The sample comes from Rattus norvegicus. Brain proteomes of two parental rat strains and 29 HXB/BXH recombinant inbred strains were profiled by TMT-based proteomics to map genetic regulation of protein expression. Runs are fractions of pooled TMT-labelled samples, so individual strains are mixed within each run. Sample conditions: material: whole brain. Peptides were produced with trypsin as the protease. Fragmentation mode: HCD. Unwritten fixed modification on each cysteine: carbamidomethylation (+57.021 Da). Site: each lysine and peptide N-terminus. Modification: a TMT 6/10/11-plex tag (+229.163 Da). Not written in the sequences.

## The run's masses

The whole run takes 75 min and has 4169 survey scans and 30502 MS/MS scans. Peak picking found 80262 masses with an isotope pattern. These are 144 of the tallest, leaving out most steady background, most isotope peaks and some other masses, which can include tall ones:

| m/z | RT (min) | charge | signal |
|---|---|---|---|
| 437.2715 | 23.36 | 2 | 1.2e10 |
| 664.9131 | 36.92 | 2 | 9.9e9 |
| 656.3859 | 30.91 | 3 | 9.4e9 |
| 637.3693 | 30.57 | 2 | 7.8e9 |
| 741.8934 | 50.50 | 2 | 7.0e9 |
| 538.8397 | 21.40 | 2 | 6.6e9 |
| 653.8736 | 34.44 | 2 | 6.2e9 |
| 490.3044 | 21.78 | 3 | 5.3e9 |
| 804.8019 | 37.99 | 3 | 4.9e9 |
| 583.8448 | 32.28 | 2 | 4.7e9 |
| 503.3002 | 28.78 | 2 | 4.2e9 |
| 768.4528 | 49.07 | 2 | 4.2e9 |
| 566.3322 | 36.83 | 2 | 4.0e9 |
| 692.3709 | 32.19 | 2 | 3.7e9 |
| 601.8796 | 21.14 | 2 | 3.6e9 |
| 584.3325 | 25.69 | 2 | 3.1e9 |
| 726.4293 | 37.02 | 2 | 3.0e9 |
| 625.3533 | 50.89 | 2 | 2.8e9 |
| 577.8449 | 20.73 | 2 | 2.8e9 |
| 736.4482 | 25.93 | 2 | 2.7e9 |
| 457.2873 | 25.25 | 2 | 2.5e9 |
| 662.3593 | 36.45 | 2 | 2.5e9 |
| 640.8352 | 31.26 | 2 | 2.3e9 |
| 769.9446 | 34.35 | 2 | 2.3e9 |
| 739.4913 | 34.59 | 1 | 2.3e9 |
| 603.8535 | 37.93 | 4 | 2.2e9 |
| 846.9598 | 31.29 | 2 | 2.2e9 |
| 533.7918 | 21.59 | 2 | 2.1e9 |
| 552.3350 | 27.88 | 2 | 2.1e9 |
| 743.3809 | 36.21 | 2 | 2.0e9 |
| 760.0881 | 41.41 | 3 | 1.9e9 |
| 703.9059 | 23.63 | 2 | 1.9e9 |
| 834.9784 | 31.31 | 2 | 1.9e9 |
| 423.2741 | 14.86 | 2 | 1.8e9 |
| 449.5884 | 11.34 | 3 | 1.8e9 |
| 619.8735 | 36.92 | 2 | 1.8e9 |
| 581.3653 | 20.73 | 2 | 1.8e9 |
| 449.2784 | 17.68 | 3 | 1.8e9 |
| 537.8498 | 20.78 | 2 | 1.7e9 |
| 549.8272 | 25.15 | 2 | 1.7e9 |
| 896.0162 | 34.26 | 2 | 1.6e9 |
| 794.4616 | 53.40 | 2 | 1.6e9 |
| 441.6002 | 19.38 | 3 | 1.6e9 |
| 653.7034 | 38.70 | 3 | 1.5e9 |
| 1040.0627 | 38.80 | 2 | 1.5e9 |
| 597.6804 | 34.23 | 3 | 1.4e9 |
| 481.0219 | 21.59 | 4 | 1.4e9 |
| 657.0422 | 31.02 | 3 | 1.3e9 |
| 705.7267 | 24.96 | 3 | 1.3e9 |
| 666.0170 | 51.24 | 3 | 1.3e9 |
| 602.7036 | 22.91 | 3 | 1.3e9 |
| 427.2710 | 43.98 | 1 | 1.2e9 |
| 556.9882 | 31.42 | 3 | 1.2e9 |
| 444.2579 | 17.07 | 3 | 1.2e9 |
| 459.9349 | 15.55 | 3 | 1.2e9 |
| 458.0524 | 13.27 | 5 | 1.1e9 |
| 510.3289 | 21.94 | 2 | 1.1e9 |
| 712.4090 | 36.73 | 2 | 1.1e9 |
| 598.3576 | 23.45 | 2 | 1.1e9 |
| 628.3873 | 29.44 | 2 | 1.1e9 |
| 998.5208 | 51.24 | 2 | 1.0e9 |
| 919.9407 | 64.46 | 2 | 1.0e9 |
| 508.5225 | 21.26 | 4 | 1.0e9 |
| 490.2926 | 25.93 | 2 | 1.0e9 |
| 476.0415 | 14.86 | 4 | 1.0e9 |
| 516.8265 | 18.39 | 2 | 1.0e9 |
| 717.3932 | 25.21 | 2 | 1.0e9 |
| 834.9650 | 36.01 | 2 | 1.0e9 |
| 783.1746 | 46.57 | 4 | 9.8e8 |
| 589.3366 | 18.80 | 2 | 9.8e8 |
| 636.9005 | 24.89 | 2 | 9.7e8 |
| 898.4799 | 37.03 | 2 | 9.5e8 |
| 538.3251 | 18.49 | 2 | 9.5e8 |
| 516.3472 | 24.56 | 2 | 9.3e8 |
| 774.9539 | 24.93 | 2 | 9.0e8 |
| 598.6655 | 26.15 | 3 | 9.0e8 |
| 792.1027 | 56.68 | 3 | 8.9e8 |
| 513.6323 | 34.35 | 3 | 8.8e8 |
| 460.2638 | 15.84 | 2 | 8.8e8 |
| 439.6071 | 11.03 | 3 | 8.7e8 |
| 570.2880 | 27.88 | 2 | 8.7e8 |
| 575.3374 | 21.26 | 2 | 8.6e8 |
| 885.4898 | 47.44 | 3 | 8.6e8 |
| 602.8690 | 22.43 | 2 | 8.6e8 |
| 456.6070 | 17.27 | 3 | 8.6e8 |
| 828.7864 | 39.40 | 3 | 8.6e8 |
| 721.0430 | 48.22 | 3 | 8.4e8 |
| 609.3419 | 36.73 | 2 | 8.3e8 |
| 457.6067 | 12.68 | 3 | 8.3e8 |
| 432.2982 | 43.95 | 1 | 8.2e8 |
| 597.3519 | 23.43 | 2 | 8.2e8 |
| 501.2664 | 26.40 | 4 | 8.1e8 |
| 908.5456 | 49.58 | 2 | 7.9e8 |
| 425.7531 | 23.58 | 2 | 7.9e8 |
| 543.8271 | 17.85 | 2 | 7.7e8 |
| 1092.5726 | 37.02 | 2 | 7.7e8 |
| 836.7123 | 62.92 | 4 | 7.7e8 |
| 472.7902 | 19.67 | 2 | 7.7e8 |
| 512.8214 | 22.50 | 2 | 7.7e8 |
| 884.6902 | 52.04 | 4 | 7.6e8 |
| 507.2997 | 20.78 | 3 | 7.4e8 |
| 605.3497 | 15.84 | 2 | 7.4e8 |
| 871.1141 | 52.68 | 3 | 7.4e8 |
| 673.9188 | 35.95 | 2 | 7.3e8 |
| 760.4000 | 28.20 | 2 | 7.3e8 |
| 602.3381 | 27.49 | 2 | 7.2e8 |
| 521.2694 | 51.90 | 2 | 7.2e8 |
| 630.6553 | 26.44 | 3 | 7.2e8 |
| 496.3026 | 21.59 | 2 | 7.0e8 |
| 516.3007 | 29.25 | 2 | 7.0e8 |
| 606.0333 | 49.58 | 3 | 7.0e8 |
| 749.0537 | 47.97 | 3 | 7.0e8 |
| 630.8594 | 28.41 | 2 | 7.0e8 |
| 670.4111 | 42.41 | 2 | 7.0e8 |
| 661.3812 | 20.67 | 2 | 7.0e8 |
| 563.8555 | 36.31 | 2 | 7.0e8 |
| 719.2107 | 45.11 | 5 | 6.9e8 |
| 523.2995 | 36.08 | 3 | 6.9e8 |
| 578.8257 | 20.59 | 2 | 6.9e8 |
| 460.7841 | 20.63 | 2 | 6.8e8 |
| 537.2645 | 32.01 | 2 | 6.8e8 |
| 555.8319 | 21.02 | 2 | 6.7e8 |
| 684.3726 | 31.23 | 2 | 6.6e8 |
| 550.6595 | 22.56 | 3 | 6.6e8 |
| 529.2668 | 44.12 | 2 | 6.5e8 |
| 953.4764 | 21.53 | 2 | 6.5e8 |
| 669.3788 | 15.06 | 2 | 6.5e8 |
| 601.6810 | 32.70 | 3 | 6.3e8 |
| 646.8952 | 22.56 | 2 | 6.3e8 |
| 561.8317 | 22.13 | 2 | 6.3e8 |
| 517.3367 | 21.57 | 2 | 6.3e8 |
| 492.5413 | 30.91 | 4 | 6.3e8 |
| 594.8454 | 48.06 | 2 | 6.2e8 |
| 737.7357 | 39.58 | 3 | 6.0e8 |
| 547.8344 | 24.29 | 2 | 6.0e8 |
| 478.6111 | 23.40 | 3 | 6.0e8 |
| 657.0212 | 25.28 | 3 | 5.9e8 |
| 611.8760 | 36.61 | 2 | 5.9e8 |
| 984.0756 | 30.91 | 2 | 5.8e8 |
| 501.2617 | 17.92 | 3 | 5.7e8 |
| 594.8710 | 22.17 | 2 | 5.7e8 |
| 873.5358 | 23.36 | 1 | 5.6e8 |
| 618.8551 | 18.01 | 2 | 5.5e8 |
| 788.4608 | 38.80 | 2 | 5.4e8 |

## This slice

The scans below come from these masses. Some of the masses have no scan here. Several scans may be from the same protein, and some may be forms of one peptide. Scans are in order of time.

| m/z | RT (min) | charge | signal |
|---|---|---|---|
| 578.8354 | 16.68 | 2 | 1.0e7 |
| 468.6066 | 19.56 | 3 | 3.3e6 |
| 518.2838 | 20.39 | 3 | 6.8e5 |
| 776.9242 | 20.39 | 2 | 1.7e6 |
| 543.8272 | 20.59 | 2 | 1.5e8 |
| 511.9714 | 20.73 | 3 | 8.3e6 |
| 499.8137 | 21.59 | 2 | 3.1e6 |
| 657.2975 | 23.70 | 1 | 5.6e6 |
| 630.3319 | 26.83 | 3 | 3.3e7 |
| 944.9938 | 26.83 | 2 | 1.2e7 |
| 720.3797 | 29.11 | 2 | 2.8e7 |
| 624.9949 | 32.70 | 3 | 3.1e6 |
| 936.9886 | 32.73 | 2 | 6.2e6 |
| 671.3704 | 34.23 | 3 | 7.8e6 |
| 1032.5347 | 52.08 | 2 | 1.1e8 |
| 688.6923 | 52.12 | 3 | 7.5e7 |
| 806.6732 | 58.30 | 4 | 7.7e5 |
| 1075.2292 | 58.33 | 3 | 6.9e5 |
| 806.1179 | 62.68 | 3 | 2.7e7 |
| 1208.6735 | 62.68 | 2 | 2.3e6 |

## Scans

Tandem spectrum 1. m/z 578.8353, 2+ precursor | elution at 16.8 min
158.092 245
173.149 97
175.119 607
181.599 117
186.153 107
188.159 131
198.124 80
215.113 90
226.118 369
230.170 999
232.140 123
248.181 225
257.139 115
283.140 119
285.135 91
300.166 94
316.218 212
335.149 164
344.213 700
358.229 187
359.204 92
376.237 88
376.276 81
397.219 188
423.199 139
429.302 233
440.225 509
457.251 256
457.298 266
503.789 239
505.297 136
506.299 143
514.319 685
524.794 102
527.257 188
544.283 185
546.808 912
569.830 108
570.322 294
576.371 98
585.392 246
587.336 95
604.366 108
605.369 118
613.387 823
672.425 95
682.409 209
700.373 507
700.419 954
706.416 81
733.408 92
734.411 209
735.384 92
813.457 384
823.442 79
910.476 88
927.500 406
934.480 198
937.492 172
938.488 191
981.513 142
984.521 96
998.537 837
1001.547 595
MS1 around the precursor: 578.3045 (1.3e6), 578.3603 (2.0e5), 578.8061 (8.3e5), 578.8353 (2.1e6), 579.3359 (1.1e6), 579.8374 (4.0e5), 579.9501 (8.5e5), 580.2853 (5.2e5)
Fragment assignments: 175.119 is y1, 232.140 is y2, 457.251 is y4, 544.283 is y5, 700.373 is y7, 813.457 is y8, 344.213 is b1, 457.298 is b2, 514.319 is b3, 613.387 is b4, 700.419 is b5, 158.092 is y1-NH3, 215.113 is y2-NH3, 440.225 is y4-NH3, 527.257 is y5-NH3, 682.409 is b5-H2O, 316.218 is a1, 429.302 is a2, 585.392 is a4, 672.425 is a5, 569.830 is p-H2O²⁺, 570.322 is p-NH3²⁺, 198.124 is internal PQ-CO, 226.118 is internal PQ, 283.140 is internal PQG, 230.170 is whole tag
Candidates:
#1 NLGVSPQGR, very strong, 99%
Source protein: Uncharacterized protein C6orf47 homolog (G4, Q6MG51)

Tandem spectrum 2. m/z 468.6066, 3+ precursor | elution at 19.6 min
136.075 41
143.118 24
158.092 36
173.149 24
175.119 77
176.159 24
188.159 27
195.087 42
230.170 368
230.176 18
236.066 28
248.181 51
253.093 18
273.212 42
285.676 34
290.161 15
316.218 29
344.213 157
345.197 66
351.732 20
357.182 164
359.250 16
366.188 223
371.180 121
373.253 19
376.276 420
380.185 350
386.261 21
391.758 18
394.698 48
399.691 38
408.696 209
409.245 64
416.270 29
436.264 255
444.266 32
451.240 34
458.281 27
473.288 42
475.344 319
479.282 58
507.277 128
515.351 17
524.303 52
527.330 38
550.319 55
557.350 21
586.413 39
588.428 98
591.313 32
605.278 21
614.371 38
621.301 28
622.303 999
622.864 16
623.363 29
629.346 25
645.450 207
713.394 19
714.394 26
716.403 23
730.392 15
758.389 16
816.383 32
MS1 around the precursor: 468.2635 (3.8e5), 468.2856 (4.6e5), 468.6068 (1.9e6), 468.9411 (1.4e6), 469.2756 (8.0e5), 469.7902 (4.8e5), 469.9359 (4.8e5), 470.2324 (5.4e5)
Fragment assignments: 376.276 is y1, 475.344 is y2, 588.428 is y3, 645.450 is y4, 391.758 is y5²⁺, 344.213 is b1, 507.277 is b2, 622.303 is b3, 380.185 is b4²⁺, 816.383 is b5, 408.696 is b5²⁺, 359.250 is y1-NH3, 605.278 is b3-NH3, 371.180 is b4-H2O²⁺, 399.691 is b5-H2O²⁺, 316.218 is a1, 479.282 is a2, 195.087 is internal HG, 253.093 is internal DH, 136.075 is immonium Y, 230.170 is whole tag
Candidates:
#1 NYDHGLVK, very strong, 99%
Source protein: Ribonuclease L (2',5'-oligoisoadenylate synthetase-dependent) (Rnasel, A6ICV9)

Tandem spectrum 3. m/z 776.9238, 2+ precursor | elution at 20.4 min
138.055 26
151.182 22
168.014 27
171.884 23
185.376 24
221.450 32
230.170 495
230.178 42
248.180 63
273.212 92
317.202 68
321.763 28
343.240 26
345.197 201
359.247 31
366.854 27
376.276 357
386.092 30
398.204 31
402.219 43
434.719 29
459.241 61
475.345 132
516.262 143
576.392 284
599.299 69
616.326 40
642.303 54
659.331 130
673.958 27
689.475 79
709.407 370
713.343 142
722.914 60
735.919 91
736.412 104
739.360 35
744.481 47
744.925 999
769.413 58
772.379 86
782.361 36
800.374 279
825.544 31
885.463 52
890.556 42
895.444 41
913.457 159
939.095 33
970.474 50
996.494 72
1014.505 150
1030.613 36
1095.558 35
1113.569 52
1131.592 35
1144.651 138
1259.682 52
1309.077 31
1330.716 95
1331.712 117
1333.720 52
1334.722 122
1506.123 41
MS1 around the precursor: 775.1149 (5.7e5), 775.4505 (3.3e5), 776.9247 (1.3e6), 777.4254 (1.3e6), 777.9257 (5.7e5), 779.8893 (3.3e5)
Fragment assignments: 376.276 is y1, 475.345 is y2, 576.392 is y3, 689.475 is y4, 890.556 is y6, 345.197 is b1, 402.219 is b2, 459.241 is b3, 516.262 is b4, 359.247 is y1-NH3, 1030.613 is y8-CH4SO, 1144.651 is y10-CH4SO, 599.299 is b5-CH4SO, 713.343 is b6-CH4SO, 800.374 is b7-CH4SO, 913.457 is b8-CH4SO, 1014.505 is b9-CH4SO, 1113.569 is b10-CH4SO, 317.202 is a1, 744.925 is p-CH4SO²⁺, 230.170 is whole tag
Candidates:
#1 DGGGM(ox)NSITVK, very strong, 99%
Source protein: Multidrug resistance-associated protein 1 (Abcc1, Q8CG09)

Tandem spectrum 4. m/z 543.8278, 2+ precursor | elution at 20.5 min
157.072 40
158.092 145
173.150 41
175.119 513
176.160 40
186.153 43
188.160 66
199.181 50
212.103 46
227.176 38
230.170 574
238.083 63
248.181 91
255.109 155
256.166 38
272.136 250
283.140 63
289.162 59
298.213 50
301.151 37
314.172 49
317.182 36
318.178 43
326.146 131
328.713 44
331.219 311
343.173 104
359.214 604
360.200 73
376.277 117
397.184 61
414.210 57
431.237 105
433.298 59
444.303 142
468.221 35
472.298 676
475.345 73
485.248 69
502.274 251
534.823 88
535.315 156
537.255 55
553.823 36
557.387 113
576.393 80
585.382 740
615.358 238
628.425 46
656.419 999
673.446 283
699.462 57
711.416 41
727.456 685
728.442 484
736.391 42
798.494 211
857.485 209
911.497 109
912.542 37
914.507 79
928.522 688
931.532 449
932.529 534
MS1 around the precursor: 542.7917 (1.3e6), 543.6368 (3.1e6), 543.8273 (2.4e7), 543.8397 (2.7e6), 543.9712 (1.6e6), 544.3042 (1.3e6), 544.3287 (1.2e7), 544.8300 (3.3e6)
Fragment assignments: 175.119 is y1, 289.162 is y2, 360.200 is y3, 431.237 is y4, 502.274 is y5, 615.358 is y6, 728.442 is y7, 359.214 is b1, 472.298 is b2, 585.382 is b3, 656.419 is b4, 727.456 is b5, 798.494 is b6, 912.542 is b7, 158.092 is y1-NH3, 272.136 is y2-NH3, 343.173 is y3-NH3, 414.210 is y4-NH3, 485.248 is y5-NH3, 711.416 is y7-NH3, 331.219 is a1, 444.303 is a2, 557.387 is a3, 628.425 is a4, 699.462 is a5, 534.823 is p-H2O²⁺, 535.315 is p-NH3²⁺, 199.181 is internal LI-CO, 227.176 is internal LI, 256.166 is internal IAA, 298.213 is internal LIA, 230.170 is whole tag
Candidates:
#1 ELIAAANR, very strong, 99%
Source protein: Metabotropic glutamate receptor 3 (Grm3, P31422)

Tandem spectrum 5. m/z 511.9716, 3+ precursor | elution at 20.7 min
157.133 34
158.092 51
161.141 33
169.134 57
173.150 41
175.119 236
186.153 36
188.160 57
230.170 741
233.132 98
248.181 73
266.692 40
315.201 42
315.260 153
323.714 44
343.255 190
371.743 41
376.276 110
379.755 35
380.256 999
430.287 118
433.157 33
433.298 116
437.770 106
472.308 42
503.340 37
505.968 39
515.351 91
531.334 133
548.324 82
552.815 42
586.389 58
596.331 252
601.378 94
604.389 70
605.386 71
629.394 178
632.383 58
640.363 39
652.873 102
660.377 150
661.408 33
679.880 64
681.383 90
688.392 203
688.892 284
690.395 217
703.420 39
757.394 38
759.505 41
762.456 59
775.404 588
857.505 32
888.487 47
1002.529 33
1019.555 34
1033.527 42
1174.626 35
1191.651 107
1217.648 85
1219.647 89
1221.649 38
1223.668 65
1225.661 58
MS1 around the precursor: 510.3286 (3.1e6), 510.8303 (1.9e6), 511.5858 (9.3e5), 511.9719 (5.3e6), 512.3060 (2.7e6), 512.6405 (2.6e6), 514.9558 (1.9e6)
Fragment assignments: 175.119 is y1, 266.692 is y2²⁺, 323.714 is y3²⁺, 759.505 is y4, 380.256 is y4²⁺, 437.770 is y5²⁺, 552.815 is y7²⁺, 1191.651 is y8, 596.331 is y8²⁺, 343.255 is b1, 430.287 is b2, 531.334 is b3, 660.377 is b4, 775.404 is b5, 888.487 is b6, 1002.529 is b7, 158.092 is y1-NH3, 515.351 is y2-NH3, 629.394 is y3-NH3, 315.201 is y3-NH3²⁺, 371.743 is y4-NH3²⁺, 857.505 is y5-NH3, 1174.626 is y8-NH3, 757.394 is b5-H2O, 315.260 is a1, 503.340 is a3, 632.383 is a4, 505.968 is p-H2O³⁺, 433.157 is internal STED, 472.308 is internal NK, 230.170 is whole tag
Candidates:
#1 ISTEDINKR, very strong, 99%
Source protein: Cyclin-dependent kinase 16 (Cdk16, Q63686)

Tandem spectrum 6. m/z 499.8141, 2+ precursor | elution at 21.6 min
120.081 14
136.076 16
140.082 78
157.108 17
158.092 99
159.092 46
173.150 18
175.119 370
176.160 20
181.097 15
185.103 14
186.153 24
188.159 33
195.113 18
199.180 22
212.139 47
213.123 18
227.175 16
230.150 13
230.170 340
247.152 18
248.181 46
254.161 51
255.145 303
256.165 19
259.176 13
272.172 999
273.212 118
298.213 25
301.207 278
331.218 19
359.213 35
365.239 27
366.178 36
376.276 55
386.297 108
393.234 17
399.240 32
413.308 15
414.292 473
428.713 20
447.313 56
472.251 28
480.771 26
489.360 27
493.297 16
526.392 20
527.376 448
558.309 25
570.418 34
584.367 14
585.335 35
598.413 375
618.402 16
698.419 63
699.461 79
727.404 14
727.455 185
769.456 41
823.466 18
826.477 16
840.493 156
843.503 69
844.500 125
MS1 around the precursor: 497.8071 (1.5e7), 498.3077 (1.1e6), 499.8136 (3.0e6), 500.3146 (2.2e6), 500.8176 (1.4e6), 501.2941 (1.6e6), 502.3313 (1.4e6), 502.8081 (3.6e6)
Fragment assignments: 175.119 is y1, 272.172 is y2, 472.251 is y4, 585.335 is y5, 698.419 is y6, 301.207 is b1, 414.292 is b2, 527.376 is b3, 598.413 is b4, 727.455 is b5, 157.108 is y1-H2O, 158.092 is y1-NH3, 254.161 is y2-H2O, 255.145 is y2-NH3, 273.212 is a1, 386.297 is a2, 570.418 is a4, 699.461 is a5, 199.180 is internal LI-CO, 227.175 is internal LI, 298.213 is internal LIA, 230.170 is whole tag
Candidates:
#1 ALIAEPR, very strong, 99%
Source protein: Double zinc ribbon and ankyrin repeat-containing protein 1 (Dzank1, D4A039)

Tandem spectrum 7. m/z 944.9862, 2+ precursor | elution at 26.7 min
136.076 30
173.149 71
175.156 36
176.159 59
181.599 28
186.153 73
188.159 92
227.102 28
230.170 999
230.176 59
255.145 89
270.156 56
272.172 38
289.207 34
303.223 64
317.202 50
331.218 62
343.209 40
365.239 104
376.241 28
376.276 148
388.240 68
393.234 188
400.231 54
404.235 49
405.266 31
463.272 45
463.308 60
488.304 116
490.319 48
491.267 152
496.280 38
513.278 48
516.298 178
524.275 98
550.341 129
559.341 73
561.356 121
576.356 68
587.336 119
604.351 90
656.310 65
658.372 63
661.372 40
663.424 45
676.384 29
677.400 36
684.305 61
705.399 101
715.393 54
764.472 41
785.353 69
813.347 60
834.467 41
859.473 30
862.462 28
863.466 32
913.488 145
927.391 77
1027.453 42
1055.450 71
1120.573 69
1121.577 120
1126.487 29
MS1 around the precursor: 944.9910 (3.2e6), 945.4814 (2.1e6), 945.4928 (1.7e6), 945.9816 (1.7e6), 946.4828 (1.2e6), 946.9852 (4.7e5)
Fragment assignments: 272.172 is y2, 343.209 is y3, 317.202 is b1, 404.235 is b2, 491.267 is b3, 604.351 is b4, 705.399 is b5, 859.473 is b7, 255.145 is y2-NH3, 513.278 is y5-CH4SO, 1120.573 is y12-CH4SO, 289.207 is a1, 376.241 is a2, 463.272 is a3, 576.356 is a4, 677.400 is a5, 230.170 is whole tag
Candidates:
#1 SSSLTPGLGGPESM(ox)APR, strong, 95%
Source protein: Shisa family member 7 (Shisa7, D3ZPJ0)
Probably mixed in: YMCENQATISSK/2 at m/z 945.48, with 376.276 is y1, 463.308 is y2, 524.275 is b2, 550.341 is y3, 663.424 is y4, 684.305 is b3, 764.472 is y5, 813.347 is b4, 927.391 is b5, 1055.450 is b6, 1126.487 is b7

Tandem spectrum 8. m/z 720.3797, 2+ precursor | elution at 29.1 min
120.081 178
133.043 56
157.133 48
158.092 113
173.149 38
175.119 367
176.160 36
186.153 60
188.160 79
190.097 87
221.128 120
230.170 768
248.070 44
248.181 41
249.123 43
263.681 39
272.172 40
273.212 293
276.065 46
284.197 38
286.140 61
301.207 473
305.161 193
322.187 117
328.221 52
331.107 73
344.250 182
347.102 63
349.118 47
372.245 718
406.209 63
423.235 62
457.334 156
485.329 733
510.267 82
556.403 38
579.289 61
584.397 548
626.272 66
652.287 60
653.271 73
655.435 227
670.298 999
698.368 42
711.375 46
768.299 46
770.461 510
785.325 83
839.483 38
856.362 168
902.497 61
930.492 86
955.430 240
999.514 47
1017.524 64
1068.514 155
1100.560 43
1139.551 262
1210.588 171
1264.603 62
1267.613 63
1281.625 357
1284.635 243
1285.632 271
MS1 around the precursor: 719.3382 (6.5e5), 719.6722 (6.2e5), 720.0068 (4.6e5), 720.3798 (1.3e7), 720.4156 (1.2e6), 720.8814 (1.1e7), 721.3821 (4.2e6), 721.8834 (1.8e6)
Fragment assignments: 175.119 is y1, 322.187 is y2, 423.235 is y3, 510.267 is y4, 670.298 is y5, 785.325 is y6, 856.362 is y7, 955.430 is y8, 1068.514 is y9, 1139.551 is y10, 301.207 is b1, 372.245 is b2, 485.329 is b3, 584.397 is b4, 655.435 is b5, 770.461 is b6, 930.492 is b7, 1017.524 is b8, 158.092 is y1-NH3, 305.161 is y2-NH3, 406.209 is y3-NH3, 652.287 is y5-H2O, 653.271 is y5-NH3, 768.299 is y6-NH3, 999.514 is b8-H2O, 1100.560 is b9-H2O, 273.212 is a1, 344.250 is a2, 457.334 is a3, 556.403 is a4, 902.497 is a7, 711.375 is p-H2O²⁺, 221.128 is internal TF-CO, 248.070 is internal CS, 249.123 is internal TF, 276.065 is internal DC, 284.197 is internal AIV, 286.140 is internal VAD, 331.107 is internal CST-H2O, 347.102 is internal ADC, 349.118 is internal CST, 120.081 is immonium F, 133.043 is immonium C(cam), 230.170 is whole tag
Candidates:
#1 AAIVADCSTFR, very strong, 99%
Source protein: Eukaryotic translation initiation factor 4 gamma, 3 (Eif4g3, A0A8I6A378)

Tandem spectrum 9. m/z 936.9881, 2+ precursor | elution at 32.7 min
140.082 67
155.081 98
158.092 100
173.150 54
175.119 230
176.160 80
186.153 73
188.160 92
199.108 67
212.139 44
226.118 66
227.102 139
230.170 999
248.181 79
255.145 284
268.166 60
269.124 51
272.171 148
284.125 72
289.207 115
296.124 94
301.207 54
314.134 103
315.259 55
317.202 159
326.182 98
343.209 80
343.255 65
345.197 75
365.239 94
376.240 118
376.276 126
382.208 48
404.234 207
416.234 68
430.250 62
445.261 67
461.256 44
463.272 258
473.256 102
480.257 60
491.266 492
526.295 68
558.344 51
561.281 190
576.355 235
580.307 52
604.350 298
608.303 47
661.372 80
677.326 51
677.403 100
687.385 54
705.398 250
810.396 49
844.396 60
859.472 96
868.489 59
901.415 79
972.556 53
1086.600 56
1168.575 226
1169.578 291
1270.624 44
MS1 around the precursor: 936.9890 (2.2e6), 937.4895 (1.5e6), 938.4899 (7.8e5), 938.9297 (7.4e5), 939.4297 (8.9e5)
Relative to scan 7, the neutral mass is about 16.00 Da lighter. The peaks in common include that scan's b1, b2, b3, b4, b5, b7, y2 and y3.
Fragment assignments: 175.119 is y1, 272.171 is y2, 343.209 is y3, 561.281 is y5, 844.396 is y8, 901.415 is y9, 1168.575 is y12, 317.202 is b1, 404.234 is b2, 491.266 is b3, 604.350 is b4, 705.398 is b5, 859.472 is b7, 972.556 is b8, 1086.600 is b10, 158.092 is y1-NH3, 255.145 is y2-NH3, 326.182 is y3-NH3, 473.256 is b3-H2O, 687.385 is b5-H2O, 289.207 is a1, 376.240 is a2, 463.272 is a3, 576.355 is a4, 677.403 is a5, 155.081 is internal PG, 199.108 is internal TP, 227.102 is internal PE, 268.166 is internal PGL, 284.125 is internal GPE, 296.124 is internal PES-H2O, 314.134 is internal PES, 382.208 is internal PGLGG, 230.170 is whole tag, 1169.578 is y12 isotope
Candidates:
#1 SSSLTPGLGGPESMAPR, very strong, 99%
Source protein: Shisa family member 7 (Shisa7, D3ZPJ0)

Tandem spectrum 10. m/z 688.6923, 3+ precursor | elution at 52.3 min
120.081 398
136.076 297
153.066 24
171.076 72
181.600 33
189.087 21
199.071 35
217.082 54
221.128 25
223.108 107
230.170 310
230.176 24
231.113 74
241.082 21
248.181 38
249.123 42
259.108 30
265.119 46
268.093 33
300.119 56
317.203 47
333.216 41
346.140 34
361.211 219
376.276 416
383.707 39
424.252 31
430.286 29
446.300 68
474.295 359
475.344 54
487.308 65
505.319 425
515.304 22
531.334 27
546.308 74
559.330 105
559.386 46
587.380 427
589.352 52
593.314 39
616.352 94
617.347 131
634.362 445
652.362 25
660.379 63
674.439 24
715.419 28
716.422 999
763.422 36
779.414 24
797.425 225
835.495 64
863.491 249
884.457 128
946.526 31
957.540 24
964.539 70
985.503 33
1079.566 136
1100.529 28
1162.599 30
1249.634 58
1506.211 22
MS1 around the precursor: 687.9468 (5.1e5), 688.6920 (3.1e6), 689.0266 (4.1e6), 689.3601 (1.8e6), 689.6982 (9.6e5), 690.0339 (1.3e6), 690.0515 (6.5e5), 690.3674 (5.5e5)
Fragment assignments: 376.276 is y1, 505.319 is y2, 634.362 is y3, 797.425 is y4, 884.457 is y5, 985.503 is y6, 1100.529 is y7, 361.211 is b1, 474.295 is b2, 587.380 is b3, 716.422 is b4, 863.491 is b5, 964.539 is b6, 1079.566 is b7, 487.308 is y2-H2O, 616.352 is y3-H2O, 779.414 is y4-H2O, 946.526 is b6-H2O, 1162.599 is b8-H2O, 1249.634 is b9-H2O, 333.216 is a1, 446.300 is a2, 559.386 is a3, 835.495 is a5, 171.076 is internal TS-H2O, 189.087 is internal TS, 199.071 is internal TD-H2O, 217.082 is internal TD, 221.128 is internal FT-CO, 231.113 is internal FT-H2O, 249.123 is internal FT, 120.081 is immonium F, 136.076 is immonium Y, 230.170 is whole tag
Candidates:
#1 MLLEFTDTSYEEK, very strong, 99%
Source protein: Glutathione S-transferase Mu 5 (Gstm5, Q9Z1B2)

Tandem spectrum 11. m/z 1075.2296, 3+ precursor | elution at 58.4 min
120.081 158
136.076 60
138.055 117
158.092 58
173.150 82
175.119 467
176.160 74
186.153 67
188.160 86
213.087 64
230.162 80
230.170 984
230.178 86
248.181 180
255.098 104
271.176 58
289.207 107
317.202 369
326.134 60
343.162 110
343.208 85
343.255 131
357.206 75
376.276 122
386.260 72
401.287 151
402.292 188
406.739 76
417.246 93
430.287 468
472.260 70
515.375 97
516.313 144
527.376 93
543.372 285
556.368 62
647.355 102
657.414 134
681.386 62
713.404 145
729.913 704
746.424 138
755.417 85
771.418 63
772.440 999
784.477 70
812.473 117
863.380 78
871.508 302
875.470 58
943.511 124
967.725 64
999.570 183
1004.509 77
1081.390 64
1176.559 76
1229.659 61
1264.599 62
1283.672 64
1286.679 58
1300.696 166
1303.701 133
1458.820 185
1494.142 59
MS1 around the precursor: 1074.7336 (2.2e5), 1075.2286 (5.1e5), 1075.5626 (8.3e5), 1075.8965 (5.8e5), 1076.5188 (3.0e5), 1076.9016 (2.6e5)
Fragment assignments: 175.119 is y1, 417.246 is y3, 516.313 is y4, 647.355 is y5, 746.424 is y6, 875.470 is y7, 1004.509 is y8, 681.386 is y9²⁺, 1458.820 is y10, 729.913 is y10²⁺, 317.202 is b1, 430.287 is b2, 543.372 is b3, 657.414 is b4, 772.440 is b5, 871.508 is b6, 999.570 is b7, 158.092 is y1-NH3, 755.417 is b5-NH3, 289.207 is a1, 402.292 is a2, 515.375 is a3, 213.087 is internal DP, 343.162 is internal LND, 713.404 is internal PKEE, 812.473 is internal PKEEV, 943.511 is internal PKEEVM, 120.081 is immonium F, 230.170 is whole tag
Candidates:
#1 SLLNDVQFGQFGDDPKEEVMVLER, very strong, 99%
Source protein: Cyclin-K (Ccnk, A1L1L5)

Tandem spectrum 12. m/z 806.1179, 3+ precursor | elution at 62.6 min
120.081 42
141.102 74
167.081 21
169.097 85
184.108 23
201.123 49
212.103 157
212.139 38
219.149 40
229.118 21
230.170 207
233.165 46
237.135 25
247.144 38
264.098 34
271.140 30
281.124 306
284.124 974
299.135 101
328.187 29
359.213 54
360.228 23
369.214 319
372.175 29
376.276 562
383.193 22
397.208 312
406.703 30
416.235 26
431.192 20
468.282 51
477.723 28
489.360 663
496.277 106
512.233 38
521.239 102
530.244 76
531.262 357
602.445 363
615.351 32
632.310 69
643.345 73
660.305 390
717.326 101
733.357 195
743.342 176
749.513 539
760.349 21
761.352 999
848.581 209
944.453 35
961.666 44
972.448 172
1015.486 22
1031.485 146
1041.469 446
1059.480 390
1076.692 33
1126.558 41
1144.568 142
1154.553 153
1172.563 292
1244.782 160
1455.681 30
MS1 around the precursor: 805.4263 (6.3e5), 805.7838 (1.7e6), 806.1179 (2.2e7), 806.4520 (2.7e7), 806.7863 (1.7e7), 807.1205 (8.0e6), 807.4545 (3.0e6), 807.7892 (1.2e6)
Fragment assignments: 376.276 is y1, 489.360 is y2, 602.445 is y3, 749.513 is y4, 848.581 is y5, 961.666 is y6, 1076.692 is y7, 1244.782 is y9, 359.213 is b1, 416.235 is b2, 531.262 is b3, 660.305 is b4, 761.352 is b5, 972.448 is b7, 1059.480 is b8, 1172.563 is b9, 1455.681 is b12, 743.342 is b5-H2O, 1041.469 is b8-H2O, 1154.553 is b9-H2O, 632.310 is a4, 733.357 is a5, 944.453 is a7, 1031.485 is a8, 1144.568 is a9, 141.102 is internal PA-CO, 169.097 is internal PA, 184.108 is internal PN-CO, 201.123 is internal SI, 212.103 is internal PN, 219.149 is internal VF-CO, 229.118 is internal DI, 247.144 is internal VF, 281.124 is internal PNS-H2O, 284.124 is internal PAD, 299.135 is internal PNS, 328.187 is internal DIV, 360.228 is internal IVF, 369.214 is internal SIPA, 397.208 is internal IPAD, 496.277 is internal PADIV, 643.345 is internal PADIVF, 120.081 is immonium F, 230.170 is whole tag
Candidates:
#1 EGDETPNSIPADIVFIIK, very strong, 99%
Source protein: DnaJ (Hsp40) homolog, subfamily B, member 4 (Dnajb4, A0A9K3Y755)

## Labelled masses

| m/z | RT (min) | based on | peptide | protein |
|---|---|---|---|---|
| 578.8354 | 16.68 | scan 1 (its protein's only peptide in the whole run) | NLGVSPQGR | G4 (rests on one peptide) |
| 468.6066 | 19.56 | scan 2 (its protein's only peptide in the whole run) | NYDHGLVK | Rnasel (rests on one peptide) |
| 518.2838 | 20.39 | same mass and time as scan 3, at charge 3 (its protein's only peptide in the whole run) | DGGGM(ox)NSITVK | Abcc1 (rests on one peptide) |
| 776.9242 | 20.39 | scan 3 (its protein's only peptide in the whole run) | DGGGM(ox)NSITVK | Abcc1 (rests on one peptide) |
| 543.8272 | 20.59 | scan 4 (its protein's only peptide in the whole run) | ELIAAANR | Grm3 (rests on one peptide) |
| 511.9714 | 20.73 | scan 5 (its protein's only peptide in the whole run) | ISTEDINKR | Cdk16 (rests on one peptide) |
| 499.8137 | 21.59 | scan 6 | ALIAEPR | Dzank1 |
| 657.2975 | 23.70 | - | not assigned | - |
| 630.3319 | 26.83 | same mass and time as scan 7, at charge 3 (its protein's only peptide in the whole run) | SSSLTPGLGGPESM(ox)APR | Shisa7 (rests on one peptide) |
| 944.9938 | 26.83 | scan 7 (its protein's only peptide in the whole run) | SSSLTPGLGGPESM(ox)APR | Shisa7 (rests on one peptide) |
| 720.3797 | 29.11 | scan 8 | AAIVADCSTFR | Eif4g3 |
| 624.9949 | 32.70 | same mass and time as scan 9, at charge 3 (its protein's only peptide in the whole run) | SSSLTPGLGGPESMAPR | Shisa7 (rests on one peptide) |
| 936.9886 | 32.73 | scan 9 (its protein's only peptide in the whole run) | SSSLTPGLGGPESMAPR | Shisa7 (rests on one peptide) |
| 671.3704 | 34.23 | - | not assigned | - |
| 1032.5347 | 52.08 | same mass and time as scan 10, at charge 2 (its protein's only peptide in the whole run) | MLLEFTDTSYEEK | Gstm5 (rests on one peptide) |
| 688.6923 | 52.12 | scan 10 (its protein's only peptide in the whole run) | MLLEFTDTSYEEK | Gstm5 (rests on one peptide) |
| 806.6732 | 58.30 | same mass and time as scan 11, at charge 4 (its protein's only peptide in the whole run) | SLLNDVQFGQFGDDPKEEVMVLER | Ccnk (rests on one peptide) |
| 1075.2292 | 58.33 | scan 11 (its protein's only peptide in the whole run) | SLLNDVQFGQFGDDPKEEVMVLER | Ccnk (rests on one peptide) |
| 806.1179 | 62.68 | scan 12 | EGDETPNSIPADIVFIIK | Dnajb4 |
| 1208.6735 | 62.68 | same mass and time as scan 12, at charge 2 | EGDETPNSIPADIVFIIK | Dnajb4 |